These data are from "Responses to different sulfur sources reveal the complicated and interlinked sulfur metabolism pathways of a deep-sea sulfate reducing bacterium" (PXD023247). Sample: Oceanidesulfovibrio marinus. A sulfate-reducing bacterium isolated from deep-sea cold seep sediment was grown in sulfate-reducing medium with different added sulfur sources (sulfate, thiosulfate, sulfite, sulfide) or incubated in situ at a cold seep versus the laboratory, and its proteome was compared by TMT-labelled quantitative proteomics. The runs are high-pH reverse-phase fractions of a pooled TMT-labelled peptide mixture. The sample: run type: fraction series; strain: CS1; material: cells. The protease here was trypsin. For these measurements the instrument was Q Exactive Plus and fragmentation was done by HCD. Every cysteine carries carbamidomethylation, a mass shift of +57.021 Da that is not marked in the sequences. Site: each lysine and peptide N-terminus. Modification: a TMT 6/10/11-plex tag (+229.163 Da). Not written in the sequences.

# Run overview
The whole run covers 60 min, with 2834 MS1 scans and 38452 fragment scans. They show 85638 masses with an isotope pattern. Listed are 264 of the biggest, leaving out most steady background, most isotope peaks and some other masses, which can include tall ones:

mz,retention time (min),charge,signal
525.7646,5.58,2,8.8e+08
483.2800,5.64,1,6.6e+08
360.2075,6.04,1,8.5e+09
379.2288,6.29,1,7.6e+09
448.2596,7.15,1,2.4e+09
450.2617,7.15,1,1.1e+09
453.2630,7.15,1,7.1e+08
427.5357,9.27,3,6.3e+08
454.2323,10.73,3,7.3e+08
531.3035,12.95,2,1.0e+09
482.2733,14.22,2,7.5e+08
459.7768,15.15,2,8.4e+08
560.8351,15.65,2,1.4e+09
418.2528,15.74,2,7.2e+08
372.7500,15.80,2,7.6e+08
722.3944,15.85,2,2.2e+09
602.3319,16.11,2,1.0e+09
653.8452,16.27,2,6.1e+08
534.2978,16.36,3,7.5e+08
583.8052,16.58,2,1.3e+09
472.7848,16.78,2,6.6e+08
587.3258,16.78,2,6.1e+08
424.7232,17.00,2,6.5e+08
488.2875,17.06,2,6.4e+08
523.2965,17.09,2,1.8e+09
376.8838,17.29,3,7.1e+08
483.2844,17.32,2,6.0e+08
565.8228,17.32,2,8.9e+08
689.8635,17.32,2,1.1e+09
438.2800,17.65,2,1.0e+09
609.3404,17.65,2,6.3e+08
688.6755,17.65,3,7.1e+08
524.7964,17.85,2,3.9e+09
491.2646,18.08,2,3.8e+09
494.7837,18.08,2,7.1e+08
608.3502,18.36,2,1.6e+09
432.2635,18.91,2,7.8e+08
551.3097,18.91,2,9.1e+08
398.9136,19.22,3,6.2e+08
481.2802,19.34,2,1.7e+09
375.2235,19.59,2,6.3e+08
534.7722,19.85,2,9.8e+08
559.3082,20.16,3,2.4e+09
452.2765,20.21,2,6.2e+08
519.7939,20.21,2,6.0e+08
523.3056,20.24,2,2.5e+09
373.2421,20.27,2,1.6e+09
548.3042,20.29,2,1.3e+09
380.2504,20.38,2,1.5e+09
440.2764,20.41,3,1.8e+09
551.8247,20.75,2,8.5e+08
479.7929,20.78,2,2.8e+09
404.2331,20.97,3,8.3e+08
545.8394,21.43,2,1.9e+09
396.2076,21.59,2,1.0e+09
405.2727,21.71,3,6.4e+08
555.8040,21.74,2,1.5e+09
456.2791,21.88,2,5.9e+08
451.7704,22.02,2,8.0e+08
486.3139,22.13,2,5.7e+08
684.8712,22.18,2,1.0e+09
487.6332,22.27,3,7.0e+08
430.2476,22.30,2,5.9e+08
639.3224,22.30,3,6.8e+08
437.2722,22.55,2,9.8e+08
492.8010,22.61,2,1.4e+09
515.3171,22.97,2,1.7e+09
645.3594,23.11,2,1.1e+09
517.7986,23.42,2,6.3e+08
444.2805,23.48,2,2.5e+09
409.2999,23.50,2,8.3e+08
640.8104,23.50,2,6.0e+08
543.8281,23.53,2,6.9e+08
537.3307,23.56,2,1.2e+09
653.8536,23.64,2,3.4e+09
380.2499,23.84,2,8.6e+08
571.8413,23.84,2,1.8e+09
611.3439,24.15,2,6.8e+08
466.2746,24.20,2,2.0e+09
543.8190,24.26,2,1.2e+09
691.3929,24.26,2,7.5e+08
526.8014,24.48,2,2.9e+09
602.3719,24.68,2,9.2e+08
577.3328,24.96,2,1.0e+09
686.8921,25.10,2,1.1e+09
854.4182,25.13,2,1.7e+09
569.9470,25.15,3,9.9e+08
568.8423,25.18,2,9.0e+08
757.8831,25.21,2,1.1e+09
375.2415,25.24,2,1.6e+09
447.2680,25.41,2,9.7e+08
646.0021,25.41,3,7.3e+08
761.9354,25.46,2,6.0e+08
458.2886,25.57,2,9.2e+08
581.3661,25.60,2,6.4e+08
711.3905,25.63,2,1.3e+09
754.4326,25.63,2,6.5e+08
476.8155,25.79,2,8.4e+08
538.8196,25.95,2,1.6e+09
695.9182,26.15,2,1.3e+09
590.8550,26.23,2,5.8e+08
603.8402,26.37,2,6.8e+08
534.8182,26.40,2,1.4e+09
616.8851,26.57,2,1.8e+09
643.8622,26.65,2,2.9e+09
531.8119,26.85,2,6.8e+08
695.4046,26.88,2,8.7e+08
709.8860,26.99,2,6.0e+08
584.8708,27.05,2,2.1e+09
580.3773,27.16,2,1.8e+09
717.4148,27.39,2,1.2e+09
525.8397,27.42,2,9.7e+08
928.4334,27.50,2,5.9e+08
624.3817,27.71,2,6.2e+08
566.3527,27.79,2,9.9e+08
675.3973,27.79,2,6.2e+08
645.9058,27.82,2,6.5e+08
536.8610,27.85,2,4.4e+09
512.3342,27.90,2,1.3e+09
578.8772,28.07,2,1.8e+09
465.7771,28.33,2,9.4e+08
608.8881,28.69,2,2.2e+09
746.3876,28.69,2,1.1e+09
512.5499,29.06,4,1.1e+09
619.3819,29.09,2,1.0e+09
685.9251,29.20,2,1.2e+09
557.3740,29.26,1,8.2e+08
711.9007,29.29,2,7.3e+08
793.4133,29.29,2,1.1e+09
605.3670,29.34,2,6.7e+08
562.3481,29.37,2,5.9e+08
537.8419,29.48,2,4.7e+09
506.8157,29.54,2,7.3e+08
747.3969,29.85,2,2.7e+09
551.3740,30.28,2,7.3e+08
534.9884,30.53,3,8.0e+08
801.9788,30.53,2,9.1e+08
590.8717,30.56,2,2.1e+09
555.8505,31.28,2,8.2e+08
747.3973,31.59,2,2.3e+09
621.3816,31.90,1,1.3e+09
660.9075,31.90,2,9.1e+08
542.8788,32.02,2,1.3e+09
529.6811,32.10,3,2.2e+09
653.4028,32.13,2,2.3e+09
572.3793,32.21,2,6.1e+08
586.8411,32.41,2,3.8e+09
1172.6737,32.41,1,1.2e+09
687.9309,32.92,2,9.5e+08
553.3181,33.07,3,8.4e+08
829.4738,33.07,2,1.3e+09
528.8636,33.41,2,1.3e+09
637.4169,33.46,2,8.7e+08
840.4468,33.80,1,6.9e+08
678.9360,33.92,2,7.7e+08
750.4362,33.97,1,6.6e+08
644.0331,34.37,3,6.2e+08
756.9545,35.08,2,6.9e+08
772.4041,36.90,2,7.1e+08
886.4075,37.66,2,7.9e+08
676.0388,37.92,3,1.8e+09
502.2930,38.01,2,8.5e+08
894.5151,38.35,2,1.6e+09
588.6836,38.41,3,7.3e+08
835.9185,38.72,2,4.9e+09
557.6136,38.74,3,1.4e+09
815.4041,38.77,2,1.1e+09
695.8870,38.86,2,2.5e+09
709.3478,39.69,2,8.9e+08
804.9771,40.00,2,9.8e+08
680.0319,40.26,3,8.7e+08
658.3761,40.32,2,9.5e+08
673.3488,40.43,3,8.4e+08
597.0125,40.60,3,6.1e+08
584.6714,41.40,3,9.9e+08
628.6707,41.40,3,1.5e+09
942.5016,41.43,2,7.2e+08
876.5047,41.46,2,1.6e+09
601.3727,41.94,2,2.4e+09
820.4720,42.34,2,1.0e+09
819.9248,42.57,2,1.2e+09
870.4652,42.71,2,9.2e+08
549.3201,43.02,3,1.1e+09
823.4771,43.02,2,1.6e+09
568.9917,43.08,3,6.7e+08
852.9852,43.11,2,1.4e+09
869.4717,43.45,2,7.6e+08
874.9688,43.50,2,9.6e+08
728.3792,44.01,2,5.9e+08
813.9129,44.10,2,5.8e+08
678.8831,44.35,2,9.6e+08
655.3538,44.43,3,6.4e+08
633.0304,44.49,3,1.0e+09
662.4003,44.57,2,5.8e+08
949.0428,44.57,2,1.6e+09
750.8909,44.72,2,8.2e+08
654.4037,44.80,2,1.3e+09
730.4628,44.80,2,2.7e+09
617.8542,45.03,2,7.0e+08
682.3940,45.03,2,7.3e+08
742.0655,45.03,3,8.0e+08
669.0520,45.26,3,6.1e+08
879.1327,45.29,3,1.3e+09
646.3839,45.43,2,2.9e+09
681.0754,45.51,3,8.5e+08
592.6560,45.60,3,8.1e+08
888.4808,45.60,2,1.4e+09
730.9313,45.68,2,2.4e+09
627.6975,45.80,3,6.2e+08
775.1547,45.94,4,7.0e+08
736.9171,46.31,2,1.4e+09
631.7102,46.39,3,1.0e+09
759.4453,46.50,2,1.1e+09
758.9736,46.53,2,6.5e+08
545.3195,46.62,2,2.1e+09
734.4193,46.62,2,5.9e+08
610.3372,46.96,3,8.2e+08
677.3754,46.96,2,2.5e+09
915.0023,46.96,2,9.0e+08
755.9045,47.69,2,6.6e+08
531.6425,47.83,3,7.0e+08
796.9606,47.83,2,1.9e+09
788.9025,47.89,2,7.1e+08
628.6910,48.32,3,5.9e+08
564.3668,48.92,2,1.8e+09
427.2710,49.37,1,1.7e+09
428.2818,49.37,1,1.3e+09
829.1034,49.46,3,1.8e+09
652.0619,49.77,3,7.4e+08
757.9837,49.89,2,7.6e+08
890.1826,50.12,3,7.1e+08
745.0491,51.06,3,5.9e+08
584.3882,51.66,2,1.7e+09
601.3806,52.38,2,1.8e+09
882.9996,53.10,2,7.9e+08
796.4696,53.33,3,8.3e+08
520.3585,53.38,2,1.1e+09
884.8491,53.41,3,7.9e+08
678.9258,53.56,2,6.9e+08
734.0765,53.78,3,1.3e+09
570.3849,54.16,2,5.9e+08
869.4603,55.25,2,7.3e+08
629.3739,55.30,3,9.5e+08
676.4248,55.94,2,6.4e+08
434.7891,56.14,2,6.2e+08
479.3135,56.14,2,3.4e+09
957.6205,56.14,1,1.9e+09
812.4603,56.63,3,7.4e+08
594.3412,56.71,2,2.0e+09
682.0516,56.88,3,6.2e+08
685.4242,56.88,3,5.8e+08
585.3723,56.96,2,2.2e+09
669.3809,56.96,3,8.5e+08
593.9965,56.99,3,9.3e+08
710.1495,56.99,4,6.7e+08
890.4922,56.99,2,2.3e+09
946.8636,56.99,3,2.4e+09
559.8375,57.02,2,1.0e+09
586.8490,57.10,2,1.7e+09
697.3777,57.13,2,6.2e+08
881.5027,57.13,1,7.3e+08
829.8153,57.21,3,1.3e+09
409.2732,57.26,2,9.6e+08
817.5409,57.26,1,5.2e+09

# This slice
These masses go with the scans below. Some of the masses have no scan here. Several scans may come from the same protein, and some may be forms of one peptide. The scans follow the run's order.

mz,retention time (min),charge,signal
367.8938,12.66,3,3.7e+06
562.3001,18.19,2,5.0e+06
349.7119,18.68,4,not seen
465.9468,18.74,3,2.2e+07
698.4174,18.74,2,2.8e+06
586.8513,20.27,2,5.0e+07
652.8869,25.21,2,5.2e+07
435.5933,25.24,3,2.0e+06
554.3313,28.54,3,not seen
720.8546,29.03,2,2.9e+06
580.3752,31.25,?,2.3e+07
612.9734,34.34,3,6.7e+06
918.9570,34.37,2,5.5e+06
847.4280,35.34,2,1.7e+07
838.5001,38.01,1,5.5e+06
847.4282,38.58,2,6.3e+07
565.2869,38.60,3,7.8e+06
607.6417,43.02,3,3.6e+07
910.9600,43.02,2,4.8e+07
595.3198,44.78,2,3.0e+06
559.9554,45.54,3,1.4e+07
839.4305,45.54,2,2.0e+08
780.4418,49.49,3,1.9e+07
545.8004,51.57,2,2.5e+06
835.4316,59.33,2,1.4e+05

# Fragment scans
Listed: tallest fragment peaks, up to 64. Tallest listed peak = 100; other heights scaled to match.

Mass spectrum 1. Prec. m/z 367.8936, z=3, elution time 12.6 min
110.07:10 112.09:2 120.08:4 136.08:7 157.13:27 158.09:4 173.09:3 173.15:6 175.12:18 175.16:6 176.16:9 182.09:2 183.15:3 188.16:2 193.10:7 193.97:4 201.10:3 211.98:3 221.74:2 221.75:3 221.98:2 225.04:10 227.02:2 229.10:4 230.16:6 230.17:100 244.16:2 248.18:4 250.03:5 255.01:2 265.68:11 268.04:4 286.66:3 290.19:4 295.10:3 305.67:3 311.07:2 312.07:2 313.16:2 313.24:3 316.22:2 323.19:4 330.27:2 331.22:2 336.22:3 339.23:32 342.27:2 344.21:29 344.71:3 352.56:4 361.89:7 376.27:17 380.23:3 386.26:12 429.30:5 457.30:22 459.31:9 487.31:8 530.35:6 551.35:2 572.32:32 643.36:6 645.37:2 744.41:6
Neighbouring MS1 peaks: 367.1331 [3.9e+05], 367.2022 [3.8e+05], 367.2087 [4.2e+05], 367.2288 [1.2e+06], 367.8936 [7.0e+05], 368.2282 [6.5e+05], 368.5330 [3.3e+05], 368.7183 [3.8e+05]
Annotation: no ion series assigned
Suggested sequence: no peptide assigned

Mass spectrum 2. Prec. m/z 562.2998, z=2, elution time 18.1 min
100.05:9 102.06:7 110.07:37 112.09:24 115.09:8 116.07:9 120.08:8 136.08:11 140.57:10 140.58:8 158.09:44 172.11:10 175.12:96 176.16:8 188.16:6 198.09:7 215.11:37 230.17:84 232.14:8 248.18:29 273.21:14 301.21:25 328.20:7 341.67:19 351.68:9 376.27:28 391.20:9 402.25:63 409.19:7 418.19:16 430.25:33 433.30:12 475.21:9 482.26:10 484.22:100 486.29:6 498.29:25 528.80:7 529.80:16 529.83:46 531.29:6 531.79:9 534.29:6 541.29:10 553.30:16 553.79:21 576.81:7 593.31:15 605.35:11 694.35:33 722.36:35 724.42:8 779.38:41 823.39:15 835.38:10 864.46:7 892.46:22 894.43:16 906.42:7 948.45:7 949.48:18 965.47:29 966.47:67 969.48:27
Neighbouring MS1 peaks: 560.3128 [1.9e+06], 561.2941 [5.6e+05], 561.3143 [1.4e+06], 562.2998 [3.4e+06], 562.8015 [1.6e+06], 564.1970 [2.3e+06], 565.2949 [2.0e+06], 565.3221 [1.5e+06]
Annotation:
175.12 → y1
232.14 → y2
402.25 → y4
531.29 → y5
694.35 → y6
823.39 → y7
301.21 → b1
430.25 → b2
593.31 → b3
722.36 → b4
779.38 → b5
892.46 → b6
949.48 → b7
158.09 → y1-NH3
215.11 → y2-NH3
328.20 → y3-NH3
273.21 → a1
864.46 → a6
553.30 → prec-H2O++
553.79 → prec-NH3++
102.06 → E immonium
112.09 → R-NH3 immonium
136.08 → Y immonium
230.17 → tag ion
Suggested sequence: AEYEGLGR
Probability correct: 99%
Protein: DUF1835 domain-containing protein (DQK91_04515, A0A6P1ZK08)

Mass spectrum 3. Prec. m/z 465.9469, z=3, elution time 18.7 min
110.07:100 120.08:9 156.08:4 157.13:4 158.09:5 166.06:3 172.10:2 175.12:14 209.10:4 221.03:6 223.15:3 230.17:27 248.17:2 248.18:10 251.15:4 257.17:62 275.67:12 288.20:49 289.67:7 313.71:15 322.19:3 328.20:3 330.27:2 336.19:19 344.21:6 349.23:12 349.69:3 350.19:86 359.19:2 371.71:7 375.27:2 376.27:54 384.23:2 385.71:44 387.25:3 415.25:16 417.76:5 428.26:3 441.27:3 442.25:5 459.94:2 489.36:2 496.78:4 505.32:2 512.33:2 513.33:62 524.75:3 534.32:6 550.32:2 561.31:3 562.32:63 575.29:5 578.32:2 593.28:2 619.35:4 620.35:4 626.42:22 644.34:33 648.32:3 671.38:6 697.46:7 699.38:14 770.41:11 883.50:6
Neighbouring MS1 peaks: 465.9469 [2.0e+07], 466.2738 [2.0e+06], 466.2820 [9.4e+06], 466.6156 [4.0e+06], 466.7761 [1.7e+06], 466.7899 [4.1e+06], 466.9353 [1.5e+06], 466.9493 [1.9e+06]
Annotation:
376.27 → y1
513.33 → y2
257.17 → y2++
626.42 → y3
313.71 → y3++
697.46 → y4
349.23 → y4++
417.76 → y5++
344.21 → b1
415.25 → b2
562.32 → b3
699.38 → b4
350.19 → b4++
770.41 → b5
385.71 → b5++
883.50 → b6
442.25 → b6++
387.25 → a2
534.32 → a3
671.38 → a4
459.94 → prec-H2O+++
209.10 → internal HA
223.15 → internal LH-CO
251.15 → internal LH
322.19 → internal HAL
110.07 → H immonium
120.08 → F immonium
230.17 → tag ion
Suggested sequence: NAFHALHK
Probability correct: 99%
Protein: Small ribosomal subunit protein uS8 (rpsH, A0A6P1ZCN8)

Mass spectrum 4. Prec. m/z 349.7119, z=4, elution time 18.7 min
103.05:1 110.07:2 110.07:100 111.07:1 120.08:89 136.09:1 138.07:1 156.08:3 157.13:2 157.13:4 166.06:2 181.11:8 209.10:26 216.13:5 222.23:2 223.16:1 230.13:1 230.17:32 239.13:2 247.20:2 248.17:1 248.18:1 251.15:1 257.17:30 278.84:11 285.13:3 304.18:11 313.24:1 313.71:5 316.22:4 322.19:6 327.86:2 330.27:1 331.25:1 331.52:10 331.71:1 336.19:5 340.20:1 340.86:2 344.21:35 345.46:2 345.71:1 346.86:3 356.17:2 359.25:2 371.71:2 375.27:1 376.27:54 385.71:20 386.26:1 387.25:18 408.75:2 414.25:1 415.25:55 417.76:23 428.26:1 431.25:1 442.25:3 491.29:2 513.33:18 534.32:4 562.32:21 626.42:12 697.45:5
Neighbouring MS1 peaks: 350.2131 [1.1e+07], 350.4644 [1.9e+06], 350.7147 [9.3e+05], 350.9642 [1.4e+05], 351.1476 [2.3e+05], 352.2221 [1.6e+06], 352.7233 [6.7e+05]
Same neutral mass as scan 3, at another charge and at about the same time. Shared peaks include that scan's b6++, y1, y2, y2++, y3, y3++, y4 and y5++.
Annotation:
376.27 → y1
513.33 → y2
257.17 → y2++
626.42 → y3
313.71 → y3++
697.45 → y4
417.76 → y5++
278.84 → y5+++
491.29 → y6++
327.86 → y6+++
344.21 → b1
415.25 → b2
562.32 → b3
385.71 → b5++
442.25 → b6++
340.86 → b7+++
359.25 → y1-NH3
316.22 → a1
387.25 → a2
534.32 → a3
345.46 → prec-NH3++++
181.11 → internal HA-CO
209.10 → internal HA
223.16 → internal LH-CO
251.15 → internal LH
285.13 → internal FH
322.19 → internal HAL
356.17 → internal AFH
110.07 → H immonium
120.08 → F immonium
230.17 → tag ion
345.71 → prec-NH3++++ isotope
Suggested sequence: NAFHALHK
Probability correct: 99%
Protein: Small ribosomal subunit protein uS8 (rpsH, A0A6P1ZCN8)

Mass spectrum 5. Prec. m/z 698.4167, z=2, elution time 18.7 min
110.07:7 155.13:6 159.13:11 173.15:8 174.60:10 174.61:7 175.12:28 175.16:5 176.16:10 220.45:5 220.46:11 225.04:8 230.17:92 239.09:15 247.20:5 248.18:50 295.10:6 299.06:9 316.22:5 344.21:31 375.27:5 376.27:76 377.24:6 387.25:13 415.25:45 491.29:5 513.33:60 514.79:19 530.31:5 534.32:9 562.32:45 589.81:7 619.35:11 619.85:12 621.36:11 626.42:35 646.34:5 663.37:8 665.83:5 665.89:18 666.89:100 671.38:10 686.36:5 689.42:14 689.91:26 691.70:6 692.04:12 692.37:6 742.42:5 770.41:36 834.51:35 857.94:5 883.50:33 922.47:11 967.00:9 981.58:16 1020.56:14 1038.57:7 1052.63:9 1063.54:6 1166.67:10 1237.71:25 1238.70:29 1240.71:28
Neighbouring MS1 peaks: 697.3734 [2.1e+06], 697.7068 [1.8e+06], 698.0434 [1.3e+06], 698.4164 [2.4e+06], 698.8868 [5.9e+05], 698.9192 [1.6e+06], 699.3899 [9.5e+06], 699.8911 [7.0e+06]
Same neutral mass as scan 3, in a different charge state and at about the same time. The peaks in common include that scan's b1, b2, b3, b5, b6, y1, y2 and y3.
Annotation:
376.27 → y1
513.33 → y2
626.42 → y3
834.51 → y5
981.58 → y6
491.29 → y6++
1052.63 → y7
344.21 → b1
415.25 → b2
562.32 → b3
770.41 → b5
883.50 → b6
1020.56 → b7
316.22 → a1
387.25 → a2
534.32 → a3
742.42 → a5
689.91 → prec-NH3++
110.07 → H immonium
230.17 → tag ion
Suggested sequence: NAFHALHK
Probability correct: 99%
Protein: Small ribosomal subunit protein uS8 (rpsH, A0A6P1ZCN8)

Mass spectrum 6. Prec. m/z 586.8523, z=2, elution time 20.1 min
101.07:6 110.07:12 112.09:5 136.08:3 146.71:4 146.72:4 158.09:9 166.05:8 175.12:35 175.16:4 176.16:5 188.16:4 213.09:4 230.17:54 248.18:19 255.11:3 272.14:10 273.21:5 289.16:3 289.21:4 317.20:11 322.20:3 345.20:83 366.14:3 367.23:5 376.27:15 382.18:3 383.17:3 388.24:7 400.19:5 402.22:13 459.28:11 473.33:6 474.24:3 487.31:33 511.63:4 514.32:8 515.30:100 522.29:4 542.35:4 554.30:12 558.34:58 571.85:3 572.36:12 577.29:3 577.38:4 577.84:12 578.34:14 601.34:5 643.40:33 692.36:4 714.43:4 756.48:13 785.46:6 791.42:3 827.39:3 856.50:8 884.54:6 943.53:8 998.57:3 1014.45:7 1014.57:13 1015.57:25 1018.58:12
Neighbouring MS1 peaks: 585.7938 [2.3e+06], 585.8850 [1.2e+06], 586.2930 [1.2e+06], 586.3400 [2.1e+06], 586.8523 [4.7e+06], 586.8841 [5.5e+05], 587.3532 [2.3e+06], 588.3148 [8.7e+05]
Annotation:
175.12 → y1
289.16 → y2
601.34 → y5
714.43 → y6
785.46 → y7
856.50 → y8
317.20 → b1
388.24 → b2
459.28 → b3
572.36 → b4
643.40 → b5
756.48 → b6
884.54 → b7
158.09 → y1-NH3
272.14 → y2-NH3
400.19 → y3-NH3
289.21 → a1
577.84 → prec-H2O++
578.34 → prec-NH3++
101.07 → Q immonium
112.09 → R-NH3 immonium
230.17 → tag ion
Suggested sequence: SAALAIQNR
Probability correct: 99%
Protein: Sulfurtransferase (DQK91_03930, A0A6P1ZP91)

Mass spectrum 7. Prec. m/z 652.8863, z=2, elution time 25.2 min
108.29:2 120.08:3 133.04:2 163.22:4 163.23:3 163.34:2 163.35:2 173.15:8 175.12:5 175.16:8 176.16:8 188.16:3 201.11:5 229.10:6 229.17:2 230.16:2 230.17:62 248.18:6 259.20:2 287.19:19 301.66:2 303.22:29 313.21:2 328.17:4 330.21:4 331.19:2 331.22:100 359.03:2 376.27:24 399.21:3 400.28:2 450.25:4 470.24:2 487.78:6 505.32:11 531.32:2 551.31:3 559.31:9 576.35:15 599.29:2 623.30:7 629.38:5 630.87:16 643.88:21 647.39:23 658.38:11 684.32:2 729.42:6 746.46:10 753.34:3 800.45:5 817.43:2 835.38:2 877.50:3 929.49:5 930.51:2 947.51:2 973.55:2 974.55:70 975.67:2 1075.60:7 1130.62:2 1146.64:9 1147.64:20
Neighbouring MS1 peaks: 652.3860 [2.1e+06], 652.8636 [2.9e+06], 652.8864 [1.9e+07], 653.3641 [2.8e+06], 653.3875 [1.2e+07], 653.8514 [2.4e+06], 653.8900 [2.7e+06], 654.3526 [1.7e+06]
Annotation:
376.27 → y1
505.32 → y2
576.35 → y3
647.39 → y4
746.46 → y5
877.50 → y6
974.55 → y7
487.78 → y7++
331.22 → b1
559.31 → b3
658.38 → b4
729.42 → b5
800.45 → b6
929.49 → b7
629.38 → y4-H2O
303.22 → a1
400.28 → a2
531.32 → a3
643.88 → prec-H2O++
201.11 → internal PM-CO
229.10 → internal PM
328.17 → internal PMV
399.21 → internal PMVA
470.24 → internal PMVAA
599.29 → internal PMVAAE
230.17 → tag ion
Suggested sequence: TPMVAAEK
Probability correct: 99%
Protein: Cell division protein FtsA (ftsA, A0A6P1ZMZ6)

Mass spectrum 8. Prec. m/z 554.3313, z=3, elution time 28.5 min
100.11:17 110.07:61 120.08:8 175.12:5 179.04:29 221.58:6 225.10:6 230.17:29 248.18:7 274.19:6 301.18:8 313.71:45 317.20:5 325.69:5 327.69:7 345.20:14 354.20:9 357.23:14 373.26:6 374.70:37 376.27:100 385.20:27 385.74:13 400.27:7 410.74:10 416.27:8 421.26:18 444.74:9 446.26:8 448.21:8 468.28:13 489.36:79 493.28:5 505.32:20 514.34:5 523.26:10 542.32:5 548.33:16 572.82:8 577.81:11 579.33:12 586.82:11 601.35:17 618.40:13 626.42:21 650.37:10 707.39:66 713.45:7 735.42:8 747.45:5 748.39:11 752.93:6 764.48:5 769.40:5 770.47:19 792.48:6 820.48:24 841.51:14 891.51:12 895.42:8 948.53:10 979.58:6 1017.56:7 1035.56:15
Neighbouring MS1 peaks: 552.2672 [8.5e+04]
Annotation:
376.27 → y1
489.36 → y2
626.42 → y3
313.71 → y3++
713.45 → y4
357.23 → y4++
770.47 → y5
385.74 → y5++
841.51 → y6
421.26 → y6++
317.20 → b1
416.27 → b2
579.33 → b3
650.37 → b4
707.39 → b5
820.48 → b6
891.51 → b7
948.53 → b8
1035.56 → b9
586.82 → b10++
1017.56 → b9-H2O
577.81 → b10-H2O++
792.48 → a6
548.33 → prec-H2O+++
225.10 → internal SH
110.07 → H immonium
230.17 → tag ion
Suggested sequence: SVYAGIAGSHIK
Probability correct: 99%
Protein: Cell division protein FtsA (ftsA, A0A6P1ZMZ6)

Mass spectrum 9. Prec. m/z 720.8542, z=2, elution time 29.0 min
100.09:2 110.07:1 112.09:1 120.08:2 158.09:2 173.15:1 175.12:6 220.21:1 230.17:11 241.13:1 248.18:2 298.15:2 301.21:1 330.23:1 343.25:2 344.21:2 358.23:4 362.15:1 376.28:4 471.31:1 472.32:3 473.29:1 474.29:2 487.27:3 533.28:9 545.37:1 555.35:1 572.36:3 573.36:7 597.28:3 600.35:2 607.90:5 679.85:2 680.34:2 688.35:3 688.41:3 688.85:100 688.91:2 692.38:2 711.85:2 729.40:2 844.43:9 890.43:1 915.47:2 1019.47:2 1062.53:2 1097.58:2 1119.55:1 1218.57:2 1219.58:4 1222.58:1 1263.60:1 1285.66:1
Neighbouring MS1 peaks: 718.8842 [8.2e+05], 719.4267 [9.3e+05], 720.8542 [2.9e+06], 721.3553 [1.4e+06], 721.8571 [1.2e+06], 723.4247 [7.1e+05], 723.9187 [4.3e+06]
Annotation:
175.12 → y1
597.28 → y5
358.23 → b1
487.27 → b2
600.35 → b3
729.40 → b4
844.43 → b5
915.47 → b6
1062.53 → b7
1119.55 → b8
158.09 → y1-NH3
362.15 → y3-NH3
533.28 → y5-CH4SO
890.43 → y8-CH4SO
1019.47 → y9-CH4SO
330.23 → a1
572.36 → a3
688.85 → prec-CH4SO++
711.85 → prec-H2O++
112.09 → R-NH3 immonium
120.08 → F immonium
230.17 → tag ion
Suggested sequence: QELEDAFGM[+15.9949]R
Probability correct: 99%
Protein: Phenylacetate--CoA ligase (E8L03_04180, A0ABX6NNG0)

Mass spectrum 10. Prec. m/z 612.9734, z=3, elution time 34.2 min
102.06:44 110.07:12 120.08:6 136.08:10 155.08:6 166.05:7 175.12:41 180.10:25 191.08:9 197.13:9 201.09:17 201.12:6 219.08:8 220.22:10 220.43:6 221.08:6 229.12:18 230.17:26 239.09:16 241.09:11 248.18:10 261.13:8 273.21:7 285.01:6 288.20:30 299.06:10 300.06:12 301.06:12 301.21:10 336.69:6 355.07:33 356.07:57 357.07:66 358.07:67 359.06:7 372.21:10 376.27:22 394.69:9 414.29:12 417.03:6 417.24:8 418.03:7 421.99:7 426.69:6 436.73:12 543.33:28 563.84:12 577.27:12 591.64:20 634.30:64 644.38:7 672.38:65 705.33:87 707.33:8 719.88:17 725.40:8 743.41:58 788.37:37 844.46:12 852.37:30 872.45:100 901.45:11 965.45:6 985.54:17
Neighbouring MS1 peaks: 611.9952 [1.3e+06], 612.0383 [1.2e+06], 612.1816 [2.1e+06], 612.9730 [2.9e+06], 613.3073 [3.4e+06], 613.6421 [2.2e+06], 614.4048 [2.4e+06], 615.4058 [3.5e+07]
Annotation:
175.12 → y1
288.20 → y2
417.24 → y3
577.27 → y4
634.30 → y5
705.33 → y6
852.37 → y7
426.69 → y7++
965.45 → y8
301.21 → b1
414.29 → b2
543.33 → b3
672.38 → b4
743.41 → b5
872.45 → b6
985.54 → b7
788.37 → y7-CH4SO
394.69 → y7-CH4SO++
901.45 → y8-CH4SO
725.40 → b5-H2O
273.21 → a1
644.38 → a4
844.46 → a6
591.64 → prec-CH4SO+++
191.08 → internal M[+15.9949]A-CO
201.09 → internal EA
219.08 → internal M[+15.9949]A
261.13 → internal LM[+15.9949]
102.06 → E immonium
230.17 → tag ion
Suggested sequence: ALEEAELM[+15.9949]AGCEIR
Probability correct: 99%
Protein: Cell division protein FtsA (ftsA, A0A6P1ZMZ6)

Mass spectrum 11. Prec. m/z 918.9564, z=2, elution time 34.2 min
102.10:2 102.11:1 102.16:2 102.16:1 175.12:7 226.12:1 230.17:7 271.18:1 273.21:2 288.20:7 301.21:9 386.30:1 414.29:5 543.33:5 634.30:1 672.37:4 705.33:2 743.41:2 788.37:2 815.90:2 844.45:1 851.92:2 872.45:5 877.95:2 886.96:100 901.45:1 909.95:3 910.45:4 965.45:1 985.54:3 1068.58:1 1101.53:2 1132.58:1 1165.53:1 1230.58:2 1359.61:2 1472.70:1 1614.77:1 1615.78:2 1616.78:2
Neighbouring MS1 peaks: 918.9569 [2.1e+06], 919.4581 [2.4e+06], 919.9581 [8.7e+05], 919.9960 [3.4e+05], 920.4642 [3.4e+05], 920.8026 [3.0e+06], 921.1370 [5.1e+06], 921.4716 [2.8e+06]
Same neutral mass as scan 10, in a different charge state and at about the same time. The peaks in common include that scan's b5, b6, b7, y1, y2, y5, y6 and y8.
Annotation:
175.12 → y1
288.20 → y2
634.30 → y5
705.33 → y6
965.45 → y8
1165.53 → y10
301.21 → b1
414.29 → b2
543.33 → b3
672.37 → b4
743.41 → b5
872.45 → b6
985.54 → b7
1132.58 → b8
271.18 → y2-NH3
788.37 → y7-CH4SO
901.45 → y8-CH4SO
1101.53 → y10-CH4SO
1230.58 → y11-CH4SO
1359.61 → y12-CH4SO
1472.70 → y13-CH4SO
1068.58 → b8-CH4SO
273.21 → a1
386.30 → a2
886.96 → prec-CH4SO++
909.95 → prec-H2O++
910.45 → prec-NH3++
230.17 → tag ion
Suggested sequence: ALEEAELM[+15.9949]AGCEIR
Probability correct: 99%
Protein: Cell division protein FtsA (ftsA, A0A6P1ZMZ6)

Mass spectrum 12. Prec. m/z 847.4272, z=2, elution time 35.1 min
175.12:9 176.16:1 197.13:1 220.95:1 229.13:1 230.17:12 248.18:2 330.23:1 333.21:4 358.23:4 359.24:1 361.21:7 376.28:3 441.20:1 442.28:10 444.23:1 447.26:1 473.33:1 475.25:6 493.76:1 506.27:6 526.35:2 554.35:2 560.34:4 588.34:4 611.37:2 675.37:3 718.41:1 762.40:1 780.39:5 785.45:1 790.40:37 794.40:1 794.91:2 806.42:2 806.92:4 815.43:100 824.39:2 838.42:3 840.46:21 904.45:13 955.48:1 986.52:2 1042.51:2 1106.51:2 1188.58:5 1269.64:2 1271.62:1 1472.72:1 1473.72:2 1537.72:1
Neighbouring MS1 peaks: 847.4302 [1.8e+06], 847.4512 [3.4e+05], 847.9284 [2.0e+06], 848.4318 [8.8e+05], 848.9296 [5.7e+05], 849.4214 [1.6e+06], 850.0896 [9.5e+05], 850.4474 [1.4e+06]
Annotation:
175.12 → y1
359.24 → y3
506.27 → y4
904.45 → y8
1106.51 → y10
361.21 → b1
475.25 → b2
588.34 → b3
675.37 → b4
790.40 → b5
986.52 → b7
1188.58 → b9
229.13 → y2-NH3
442.28 → y4-CH4SO
840.46 → y8-CH4SO
955.48 → y9-CH4SO
1042.51 → y10-CH4SO
1269.64 → y12-CH4SO
333.21 → a1
447.26 → a2
560.34 → a3
762.40 → a5
815.43 → prec-CH4SO++
838.42 → prec-H2O++
230.17 → tag ion
Suggested sequence: MNISDPVSDM[+15.9949]LAR
Probability correct: 99%
Protein: Small ribosomal subunit protein uS8 (rpsH, A0A6P1ZCN8)

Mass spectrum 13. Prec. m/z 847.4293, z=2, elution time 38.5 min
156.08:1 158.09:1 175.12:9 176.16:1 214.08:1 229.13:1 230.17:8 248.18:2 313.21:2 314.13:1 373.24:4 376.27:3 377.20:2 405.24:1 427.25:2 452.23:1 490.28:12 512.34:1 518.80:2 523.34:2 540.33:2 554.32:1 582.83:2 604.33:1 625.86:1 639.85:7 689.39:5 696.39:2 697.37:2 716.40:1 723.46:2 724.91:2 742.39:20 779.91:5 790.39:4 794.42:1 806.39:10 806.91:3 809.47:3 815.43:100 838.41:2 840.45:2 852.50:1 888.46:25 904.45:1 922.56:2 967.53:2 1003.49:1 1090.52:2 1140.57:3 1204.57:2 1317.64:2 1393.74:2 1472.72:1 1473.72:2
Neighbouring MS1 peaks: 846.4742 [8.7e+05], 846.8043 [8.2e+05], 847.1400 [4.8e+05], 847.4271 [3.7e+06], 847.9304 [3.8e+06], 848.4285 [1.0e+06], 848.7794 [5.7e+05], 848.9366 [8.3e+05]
Annotation:
175.12 → y1
490.28 → y4
888.46 → y8
1003.49 → y9
1090.52 → y10
1317.64 → y12
377.20 → b1
604.33 → b3
806.39 → b5
1204.57 → b9
158.09 → y1-NH3
229.13 → y2-NH3
427.25 → b2-CH4SO
540.33 → b3-CH4SO
742.39 → b5-CH4SO
1140.57 → b9-CH4SO
815.43 → prec-CH4SO++
838.41 → prec-H2O++
230.17 → tag ion
Suggested sequence: M[+15.9949]NISDPVSDMLAR
Probability correct: 99%
Protein: Small ribosomal subunit protein uS8 (rpsH, A0A6P1ZCN8)

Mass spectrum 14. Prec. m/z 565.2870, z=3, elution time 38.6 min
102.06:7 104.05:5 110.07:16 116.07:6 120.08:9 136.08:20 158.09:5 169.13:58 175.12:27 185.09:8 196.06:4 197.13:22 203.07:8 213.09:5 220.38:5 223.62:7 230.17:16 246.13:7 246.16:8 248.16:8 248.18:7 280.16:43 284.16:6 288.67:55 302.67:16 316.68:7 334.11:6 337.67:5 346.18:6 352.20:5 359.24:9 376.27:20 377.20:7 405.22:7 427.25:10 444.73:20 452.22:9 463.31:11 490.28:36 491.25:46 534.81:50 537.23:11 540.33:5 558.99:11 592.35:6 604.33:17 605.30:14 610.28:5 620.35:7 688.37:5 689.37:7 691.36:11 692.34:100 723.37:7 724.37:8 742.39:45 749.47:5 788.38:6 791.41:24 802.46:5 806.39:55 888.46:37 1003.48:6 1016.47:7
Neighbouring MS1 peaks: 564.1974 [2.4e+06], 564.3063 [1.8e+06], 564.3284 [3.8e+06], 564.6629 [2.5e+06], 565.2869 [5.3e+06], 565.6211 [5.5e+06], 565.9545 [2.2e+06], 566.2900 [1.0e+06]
Same neutral mass as scan 13, at another charge and at about the same time. The peaks in common include that scan's b1, b3, b5, y1, y4, y8 and y9.
Annotation:
175.12 → y1
246.16 → y2
359.24 → y3
490.28 → y4
605.30 → y5
692.34 → y6
791.41 → y7
888.46 → y8
444.73 → y8++
1003.48 → y9
377.20 → b1
491.25 → b2
604.33 → b3
691.36 → b4
806.39 → b5
158.09 → y1-NH3
337.67 → y6-H2O++
427.25 → b2-CH4SO
540.33 → b3-CH4SO
742.39 → b5-CH4SO
788.38 → b5-H2O
169.13 → internal PV-CO
185.09 → internal DP-CO
197.13 → internal PV
203.07 → internal SD
213.09 → internal DP
284.16 → internal PVS
334.11 → internal SDM
104.05 → M immonium
230.17 → tag ion
Suggested sequence: M[+15.9949]NISDPVSDMLAR
Probability correct: 99%
Protein: Small ribosomal subunit protein uS8 (rpsH, A0A6P1ZCN8)

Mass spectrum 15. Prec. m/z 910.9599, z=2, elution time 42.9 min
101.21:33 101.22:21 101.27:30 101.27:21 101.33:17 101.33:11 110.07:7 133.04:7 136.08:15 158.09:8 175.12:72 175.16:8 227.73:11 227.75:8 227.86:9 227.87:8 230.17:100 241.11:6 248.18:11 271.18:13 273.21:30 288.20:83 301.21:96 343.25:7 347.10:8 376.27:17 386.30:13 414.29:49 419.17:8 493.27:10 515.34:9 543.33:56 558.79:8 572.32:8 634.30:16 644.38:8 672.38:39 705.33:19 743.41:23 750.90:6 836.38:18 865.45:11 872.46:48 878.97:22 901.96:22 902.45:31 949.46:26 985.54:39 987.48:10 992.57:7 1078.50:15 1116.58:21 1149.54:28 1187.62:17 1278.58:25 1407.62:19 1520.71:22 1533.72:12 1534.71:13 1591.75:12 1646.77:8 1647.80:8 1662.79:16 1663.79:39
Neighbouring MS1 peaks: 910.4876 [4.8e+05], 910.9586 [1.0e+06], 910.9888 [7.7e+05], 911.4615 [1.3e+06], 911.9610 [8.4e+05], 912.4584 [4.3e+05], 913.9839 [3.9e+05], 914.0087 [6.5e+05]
Relative to scan 11, this peptide measures about 15.99 Da lighter. Recurring here: scan 11's b4, b5, b6, b7, y1, y2, y5 and y6. Moved by the same mass: scan 11's b8 to 1116.58, y8 to 949.46, y10 to 1149.54.
Annotation:
175.12 → y1
288.20 → y2
634.30 → y5
705.33 → y6
836.38 → y7
949.46 → y8
1078.50 → y9
1149.54 → y10
1278.58 → y11
1407.62 → y12
1520.71 → y13
301.21 → b1
414.29 → b2
543.33 → b3
672.38 → b4
743.41 → b5
872.46 → b6
985.54 → b7
1116.58 → b8
1187.62 → b9
1533.72 → b12
158.09 → y1-NH3
271.18 → y2-NH3
273.21 → a1
386.30 → a2
515.34 → a3
644.38 → a4
901.96 → prec-H2O++
347.10 → internal GCE
133.04 → C(cam) immonium
230.17 → tag ion
902.45 → prec-H2O++ isotope
1534.71 → b12 isotope
Suggested sequence: ALEEAELMAGCEIR
Probability correct: 99%
Protein: Cell division protein FtsA (ftsA, A0A6P1ZMZ6)

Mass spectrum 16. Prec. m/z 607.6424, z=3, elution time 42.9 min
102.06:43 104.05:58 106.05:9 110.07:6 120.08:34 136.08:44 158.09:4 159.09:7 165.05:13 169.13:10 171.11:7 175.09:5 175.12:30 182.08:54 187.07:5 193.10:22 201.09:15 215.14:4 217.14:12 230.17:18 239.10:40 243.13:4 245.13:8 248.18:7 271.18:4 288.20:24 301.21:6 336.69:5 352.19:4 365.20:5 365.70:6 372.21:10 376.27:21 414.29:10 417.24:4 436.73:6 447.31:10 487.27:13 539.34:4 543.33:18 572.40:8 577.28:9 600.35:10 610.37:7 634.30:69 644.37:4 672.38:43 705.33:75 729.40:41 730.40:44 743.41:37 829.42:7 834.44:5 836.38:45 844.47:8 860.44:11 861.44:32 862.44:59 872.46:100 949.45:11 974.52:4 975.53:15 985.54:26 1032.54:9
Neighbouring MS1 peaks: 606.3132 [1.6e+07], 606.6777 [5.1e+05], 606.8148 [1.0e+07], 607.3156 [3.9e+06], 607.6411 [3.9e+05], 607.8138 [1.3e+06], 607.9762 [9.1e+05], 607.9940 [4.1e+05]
The same neutral mass as scan 15, at another charge and at about the same time. Shared peaks include that scan's b6, b7, y1, y2, y5, y6, y7 and y8.
Annotation:
175.12 → y1
288.20 → y2
417.24 → y3
577.28 → y4
634.30 → y5
705.33 → y6
836.38 → y7
949.45 → y8
301.21 → b1
414.29 → b2
543.33 → b3
672.38 → b4
743.41 → b5
872.46 → b6
985.54 → b7
158.09 → y1-NH3
271.18 → y2-NH3
201.09 → internal EA
215.14 → internal LE-CO
217.14 → internal LM-CO
243.13 → internal LE
245.13 → internal LM
102.06 → E immonium
104.05 → M immonium
230.17 → tag ion
Suggested sequence: ALEEAELMAGCEIR
Probability correct: 99%
Protein: Cell division protein FtsA (ftsA, A0A6P1ZMZ6)
Probably mixed in: EQIEMLGY, 2+, precursor 606.31. Ions: y1 182.08, y2 239.10, y3 352.19, b2 487.27, b3 600.35, b4 729.40, b5 860.44

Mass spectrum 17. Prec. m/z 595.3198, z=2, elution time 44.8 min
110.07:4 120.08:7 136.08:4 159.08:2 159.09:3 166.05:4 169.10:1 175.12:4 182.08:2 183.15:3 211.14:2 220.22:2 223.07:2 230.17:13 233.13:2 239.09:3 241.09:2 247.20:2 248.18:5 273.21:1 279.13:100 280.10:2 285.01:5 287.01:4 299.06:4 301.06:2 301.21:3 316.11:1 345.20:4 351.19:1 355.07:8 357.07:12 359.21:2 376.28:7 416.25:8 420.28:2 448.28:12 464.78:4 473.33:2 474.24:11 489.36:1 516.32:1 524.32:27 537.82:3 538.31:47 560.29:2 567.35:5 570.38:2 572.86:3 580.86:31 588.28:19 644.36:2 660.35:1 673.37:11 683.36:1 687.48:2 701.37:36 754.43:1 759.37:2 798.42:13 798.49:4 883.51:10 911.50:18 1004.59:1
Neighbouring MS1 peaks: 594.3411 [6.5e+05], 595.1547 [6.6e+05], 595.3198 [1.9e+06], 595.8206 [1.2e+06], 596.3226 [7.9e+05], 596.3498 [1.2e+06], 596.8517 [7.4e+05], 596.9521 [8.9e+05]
Annotation:
182.08 → y1
279.13 → y2
345.20 → b1
474.24 → b2
588.28 → b3
701.37 → b4
798.42 → b5
911.50 → b6
683.36 → b4-H2O
560.29 → a3
673.37 → a4
883.51 → a6
183.15 → internal LP-CO
211.14 → internal LP
136.08 → Y immonium
230.17 → tag ion
Suggested sequence: DENLPLPY
Probability correct: 99%
Protein: DUF1835 domain-containing protein (DQK91_04515, A0A6P1ZK08)

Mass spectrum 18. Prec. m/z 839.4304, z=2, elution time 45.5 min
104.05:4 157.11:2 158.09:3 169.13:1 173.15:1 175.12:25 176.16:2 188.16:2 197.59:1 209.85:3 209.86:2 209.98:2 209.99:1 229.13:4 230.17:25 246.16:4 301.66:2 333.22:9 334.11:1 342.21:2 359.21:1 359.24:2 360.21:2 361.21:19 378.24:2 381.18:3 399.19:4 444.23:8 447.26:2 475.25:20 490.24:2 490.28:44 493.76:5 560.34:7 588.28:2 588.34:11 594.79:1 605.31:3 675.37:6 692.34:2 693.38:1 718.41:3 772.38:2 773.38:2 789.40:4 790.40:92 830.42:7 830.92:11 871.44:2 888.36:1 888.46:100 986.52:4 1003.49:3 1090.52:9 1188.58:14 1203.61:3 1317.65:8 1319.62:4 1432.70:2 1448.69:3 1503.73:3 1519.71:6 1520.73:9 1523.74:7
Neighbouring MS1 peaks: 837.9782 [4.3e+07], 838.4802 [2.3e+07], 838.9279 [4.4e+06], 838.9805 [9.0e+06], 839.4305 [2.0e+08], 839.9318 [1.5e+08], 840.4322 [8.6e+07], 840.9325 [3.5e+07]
Compared with scan 14, the neutral mass is about 15.99 Da lighter. Shared peaks include that scan's y1, y2, y3, y4, y5, y6, y8 and y9. Shifted by that mass: that scan's b1 to 361.21, b2 to 475.25, b3 to 588.34, b4 to 675.37, b5 to 790.40.
Annotation:
175.12 → y1
246.16 → y2
359.24 → y3
490.28 → y4
605.31 → y5
692.34 → y6
888.46 → y8
1003.49 → y9
1090.52 → y10
1203.61 → y11
1317.65 → y12
361.21 → b1
475.25 → b2
588.34 → b3
675.37 → b4
790.40 → b5
986.52 → b7
1188.58 → b9
1319.62 → b10
1432.70 → b11
1503.73 → b12
157.11 → y1-H2O
158.09 → y1-NH3
229.13 → y2-NH3
342.21 → y3-NH3
588.28 → y5-NH3
871.44 → y8-NH3
772.38 → b5-H2O
773.38 → b5-NH3
333.22 → a1
447.26 → a2
560.34 → a3
830.42 → prec-H2O++
830.92 → prec-NH3++
334.11 → internal SDM
399.19 → internal SDPV
104.05 → M immonium
230.17 → tag ion
Suggested sequence: MNISDPVSDMLAR
Probability correct: 99%
Protein: Small ribosomal subunit protein uS8 (rpsH, A0A6P1ZCN8)

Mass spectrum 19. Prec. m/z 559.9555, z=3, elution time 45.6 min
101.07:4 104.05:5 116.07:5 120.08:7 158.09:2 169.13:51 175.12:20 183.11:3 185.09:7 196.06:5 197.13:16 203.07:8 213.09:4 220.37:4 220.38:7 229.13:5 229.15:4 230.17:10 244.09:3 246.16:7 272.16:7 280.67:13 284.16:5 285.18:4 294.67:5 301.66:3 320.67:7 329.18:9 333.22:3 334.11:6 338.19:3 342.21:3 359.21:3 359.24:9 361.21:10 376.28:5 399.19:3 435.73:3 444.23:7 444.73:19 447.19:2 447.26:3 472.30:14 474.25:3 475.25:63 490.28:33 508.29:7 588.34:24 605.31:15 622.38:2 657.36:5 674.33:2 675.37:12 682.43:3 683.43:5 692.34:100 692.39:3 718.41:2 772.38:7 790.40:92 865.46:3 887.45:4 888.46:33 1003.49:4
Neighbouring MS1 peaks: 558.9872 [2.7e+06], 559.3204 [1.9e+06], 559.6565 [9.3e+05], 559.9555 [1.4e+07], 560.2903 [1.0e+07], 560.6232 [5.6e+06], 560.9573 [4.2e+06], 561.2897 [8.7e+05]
The same neutral mass as scan 18, at another charge and at about the same time. Shared peaks include scan 18's y1, y2, y3, y4, y5, y6, y8 and y9.
Annotation:
175.12 → y1
246.16 → y2
359.24 → y3
490.28 → y4
605.31 → y5
692.34 → y6
888.46 → y8
444.73 → y8++
1003.49 → y9
361.21 → b1
475.25 → b2
588.34 → b3
675.37 → b4
790.40 → b5
887.45 → b6
158.09 → y1-NH3
229.13 → y2-NH3
342.21 → y3-NH3
674.33 → y6-H2O
435.73 → y8-H2O++
657.36 → b4-H2O
772.38 → b5-H2O
333.22 → a1
447.26 → a2
169.13 → internal PV-CO
185.09 → internal DP-CO
197.13 → internal PV
203.07 → internal SD
213.09 → internal DP
284.16 → internal PVS
334.11 → internal SDM
399.19 → internal SDPV
447.19 → internal SDML
104.05 → M immonium
230.17 → tag ion
Suggested sequence: MNISDPVSDMLAR
Probability correct: 99%
Protein: Small ribosomal subunit protein uS8 (rpsH, A0A6P1ZCN8)

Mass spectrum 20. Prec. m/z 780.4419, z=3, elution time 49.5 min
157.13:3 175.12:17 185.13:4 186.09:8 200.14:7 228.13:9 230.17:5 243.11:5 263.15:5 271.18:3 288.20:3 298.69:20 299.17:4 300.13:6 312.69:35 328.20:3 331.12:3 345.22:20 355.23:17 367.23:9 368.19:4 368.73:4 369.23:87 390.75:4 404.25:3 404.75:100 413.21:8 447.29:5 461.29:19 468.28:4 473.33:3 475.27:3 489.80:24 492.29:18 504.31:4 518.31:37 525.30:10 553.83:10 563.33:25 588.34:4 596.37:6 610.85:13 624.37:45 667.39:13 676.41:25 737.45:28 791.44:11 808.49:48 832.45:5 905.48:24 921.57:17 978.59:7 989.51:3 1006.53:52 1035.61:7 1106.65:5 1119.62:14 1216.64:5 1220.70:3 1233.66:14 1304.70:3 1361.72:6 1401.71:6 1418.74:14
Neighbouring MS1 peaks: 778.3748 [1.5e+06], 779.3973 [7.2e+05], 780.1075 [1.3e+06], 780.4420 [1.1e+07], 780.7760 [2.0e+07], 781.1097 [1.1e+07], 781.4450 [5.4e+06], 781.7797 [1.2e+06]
Annotation:
175.12 → y1
288.20 → y2
345.22 → y3
492.29 → y4
563.33 → y5
676.41 → y6
791.44 → y7
905.48 → y8
1006.53 → y9
1119.62 → y10
1233.66 → y11
1304.70 → y12
1361.72 → y13
1418.74 → y14
367.23 → b1
468.28 → b2
525.30 → b3
263.15 → b3++
624.37 → b4
312.69 → b4++
737.45 → b5
369.23 → b5++
808.49 → b6
404.75 → b6++
921.57 → b7
461.29 → b7++
978.59 → b8
489.80 → b8++
1035.61 → b9
518.31 → b9++
1106.65 → b10
553.83 → b10++
1220.70 → b11
610.85 → b11++
667.39 → b12++
832.45 → b15++
271.18 → y2-NH3
328.20 → y3-NH3
475.27 → y4-NH3
989.51 → y9-NH3
1216.64 → y11-NH3
1401.71 → y14-NH3
596.37 → a4
157.13 → internal LA-CO
185.13 → internal LA
186.09 → internal AN
200.14 → internal NL-CO
228.13 → internal NL
243.11 → internal GAN
299.17 → internal ANL
300.13 → internal GGAN
331.12 → internal TND
355.23 → internal LALG
230.17 → tag ion
Suggested sequence: HTGVLALGGANLTNDIAFGLR
Probability correct: 99%
Protein: Cell division protein FtsA (ftsA, A0A6P1ZMZ6)

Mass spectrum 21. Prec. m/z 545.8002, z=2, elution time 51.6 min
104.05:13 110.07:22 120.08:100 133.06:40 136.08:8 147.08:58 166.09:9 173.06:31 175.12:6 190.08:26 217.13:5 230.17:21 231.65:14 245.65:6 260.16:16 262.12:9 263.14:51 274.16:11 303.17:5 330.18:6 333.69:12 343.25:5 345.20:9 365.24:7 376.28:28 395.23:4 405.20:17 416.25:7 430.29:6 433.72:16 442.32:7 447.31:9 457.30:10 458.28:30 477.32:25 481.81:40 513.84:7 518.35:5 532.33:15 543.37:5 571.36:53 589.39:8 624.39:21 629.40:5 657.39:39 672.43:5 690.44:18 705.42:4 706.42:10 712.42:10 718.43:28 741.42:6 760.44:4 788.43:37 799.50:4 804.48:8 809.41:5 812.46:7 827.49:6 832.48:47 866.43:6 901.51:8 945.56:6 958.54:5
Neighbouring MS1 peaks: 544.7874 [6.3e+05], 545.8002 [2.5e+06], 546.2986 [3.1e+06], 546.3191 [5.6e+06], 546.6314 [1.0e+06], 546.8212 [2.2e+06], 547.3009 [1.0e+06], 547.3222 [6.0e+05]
Annotation:
133.06 → y1
190.08 → y2
303.17 → y3
416.25 → b1
657.39 → b3
788.43 → b4
901.51 → b5
958.54 → b6
173.06 → y2-NH3
629.40 → a3
760.44 → a4
104.05 → M immonium
230.17 → tag ion
Suggested sequence: WQLMLGN
Probability correct: 95%
Protein: Phenylacetate--CoA ligase (E8L03_04180, A0ABX6NNG0)

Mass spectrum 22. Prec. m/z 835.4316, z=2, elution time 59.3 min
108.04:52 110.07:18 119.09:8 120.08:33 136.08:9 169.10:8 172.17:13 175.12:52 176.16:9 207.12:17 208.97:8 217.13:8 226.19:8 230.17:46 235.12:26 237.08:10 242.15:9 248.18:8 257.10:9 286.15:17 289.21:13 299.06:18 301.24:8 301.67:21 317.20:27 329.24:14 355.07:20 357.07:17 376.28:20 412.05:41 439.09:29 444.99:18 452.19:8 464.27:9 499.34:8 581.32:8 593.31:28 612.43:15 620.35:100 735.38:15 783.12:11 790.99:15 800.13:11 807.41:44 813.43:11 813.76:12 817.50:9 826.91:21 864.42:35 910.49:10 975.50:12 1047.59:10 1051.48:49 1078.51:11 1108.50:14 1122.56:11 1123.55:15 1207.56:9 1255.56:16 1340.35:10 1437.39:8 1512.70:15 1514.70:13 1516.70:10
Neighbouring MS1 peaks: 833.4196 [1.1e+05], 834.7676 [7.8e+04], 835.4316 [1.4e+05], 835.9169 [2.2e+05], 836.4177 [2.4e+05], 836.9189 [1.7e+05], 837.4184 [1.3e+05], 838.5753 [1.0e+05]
Annotation: no ion series assigned
Suggested sequence: unassigned
A peptide near this m/z would explain some peaks: SFEVDEDGFLQR, 2+, precursor 835.91. Ions: y1 175.12, b2 464.27, b3 593.31, y5 620.35, y6 735.38, b5 807.41, y7 864.42, b7 1051.48, b8 1108.50, y10 1207.56, b9 1255.56

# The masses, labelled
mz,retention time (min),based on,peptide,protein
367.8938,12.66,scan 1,unassigned,-
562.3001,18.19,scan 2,AEYEGLGR,DUF1835 domain-containing protein (A0A6P1ZK08)
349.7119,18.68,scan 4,NAFHALHK,rpsH
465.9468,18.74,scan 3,NAFHALHK,rpsH
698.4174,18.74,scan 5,NAFHALHK,rpsH
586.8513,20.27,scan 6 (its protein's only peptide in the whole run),SAALAIQNR,Sulfurtransferase (A0A6P1ZP91) (rests on one peptide)
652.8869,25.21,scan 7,TPMVAAEK,ftsA
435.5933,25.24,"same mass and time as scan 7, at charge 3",TPMVAAEK,ftsA
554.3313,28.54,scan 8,SVYAGIAGSHIK,ftsA
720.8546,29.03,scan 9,QELEDAFGM[+15.9949]R,Phenylacetate--CoA ligase (A0ABX6NNG0)
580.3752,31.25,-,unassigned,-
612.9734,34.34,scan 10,ALEEAELM[+15.9949]AGCEIR,ftsA
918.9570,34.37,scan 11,ALEEAELM[+15.9949]AGCEIR,ftsA
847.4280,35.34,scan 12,MNISDPVSDM[+15.9949]LAR,rpsH
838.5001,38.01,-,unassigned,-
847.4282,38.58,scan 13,M[+15.9949]NISDPVSDMLAR,rpsH
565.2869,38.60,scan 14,M[+15.9949]NISDPVSDMLAR,rpsH
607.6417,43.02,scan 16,ALEEAELMAGCEIR,ftsA
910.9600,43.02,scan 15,ALEEAELMAGCEIR,ftsA
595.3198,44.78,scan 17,DENLPLPY,DUF1835 domain-containing protein (A0A6P1ZK08)
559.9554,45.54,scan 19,MNISDPVSDMLAR,rpsH
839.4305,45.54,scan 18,MNISDPVSDMLAR,rpsH
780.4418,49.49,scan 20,HTGVLALGGANLTNDIAFGLR,ftsA
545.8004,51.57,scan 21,WQLMLGN,Phenylacetate--CoA ligase (A0ABX6NNG0)
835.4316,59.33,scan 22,unassigned,-

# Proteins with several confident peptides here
- Scans 2 and 17: 2 peptides of DUF1835 domain-containing protein (DQK91_04515, A0A6P1ZK08). These scans cover residues 80-87 and 189-196 of its 327 residues.
- Scans 3, 4, 5, 12, 13, 14, 18 and 19: 2 peptides of Small ribosomal subunit protein uS8 (rpsH, A0A6P1ZCN8). These scans cover residues 1-13 and 16-23 of its 127 residues.
- Scans 7, 8, 10, 11, 15, 16 and 20: 4 peptides of Cell division protein FtsA (ftsA, A0A6P1ZMZ6). These scans cover residues 60-85 and 224-252 of its 408 residues.
- Scans 9 and 21: 2 peptides of Phenylacetate--CoA ligase (E8L03_04180, A0ABX6NNG0). These scans cover residues 178-187 and 309-315 of its 374 residues.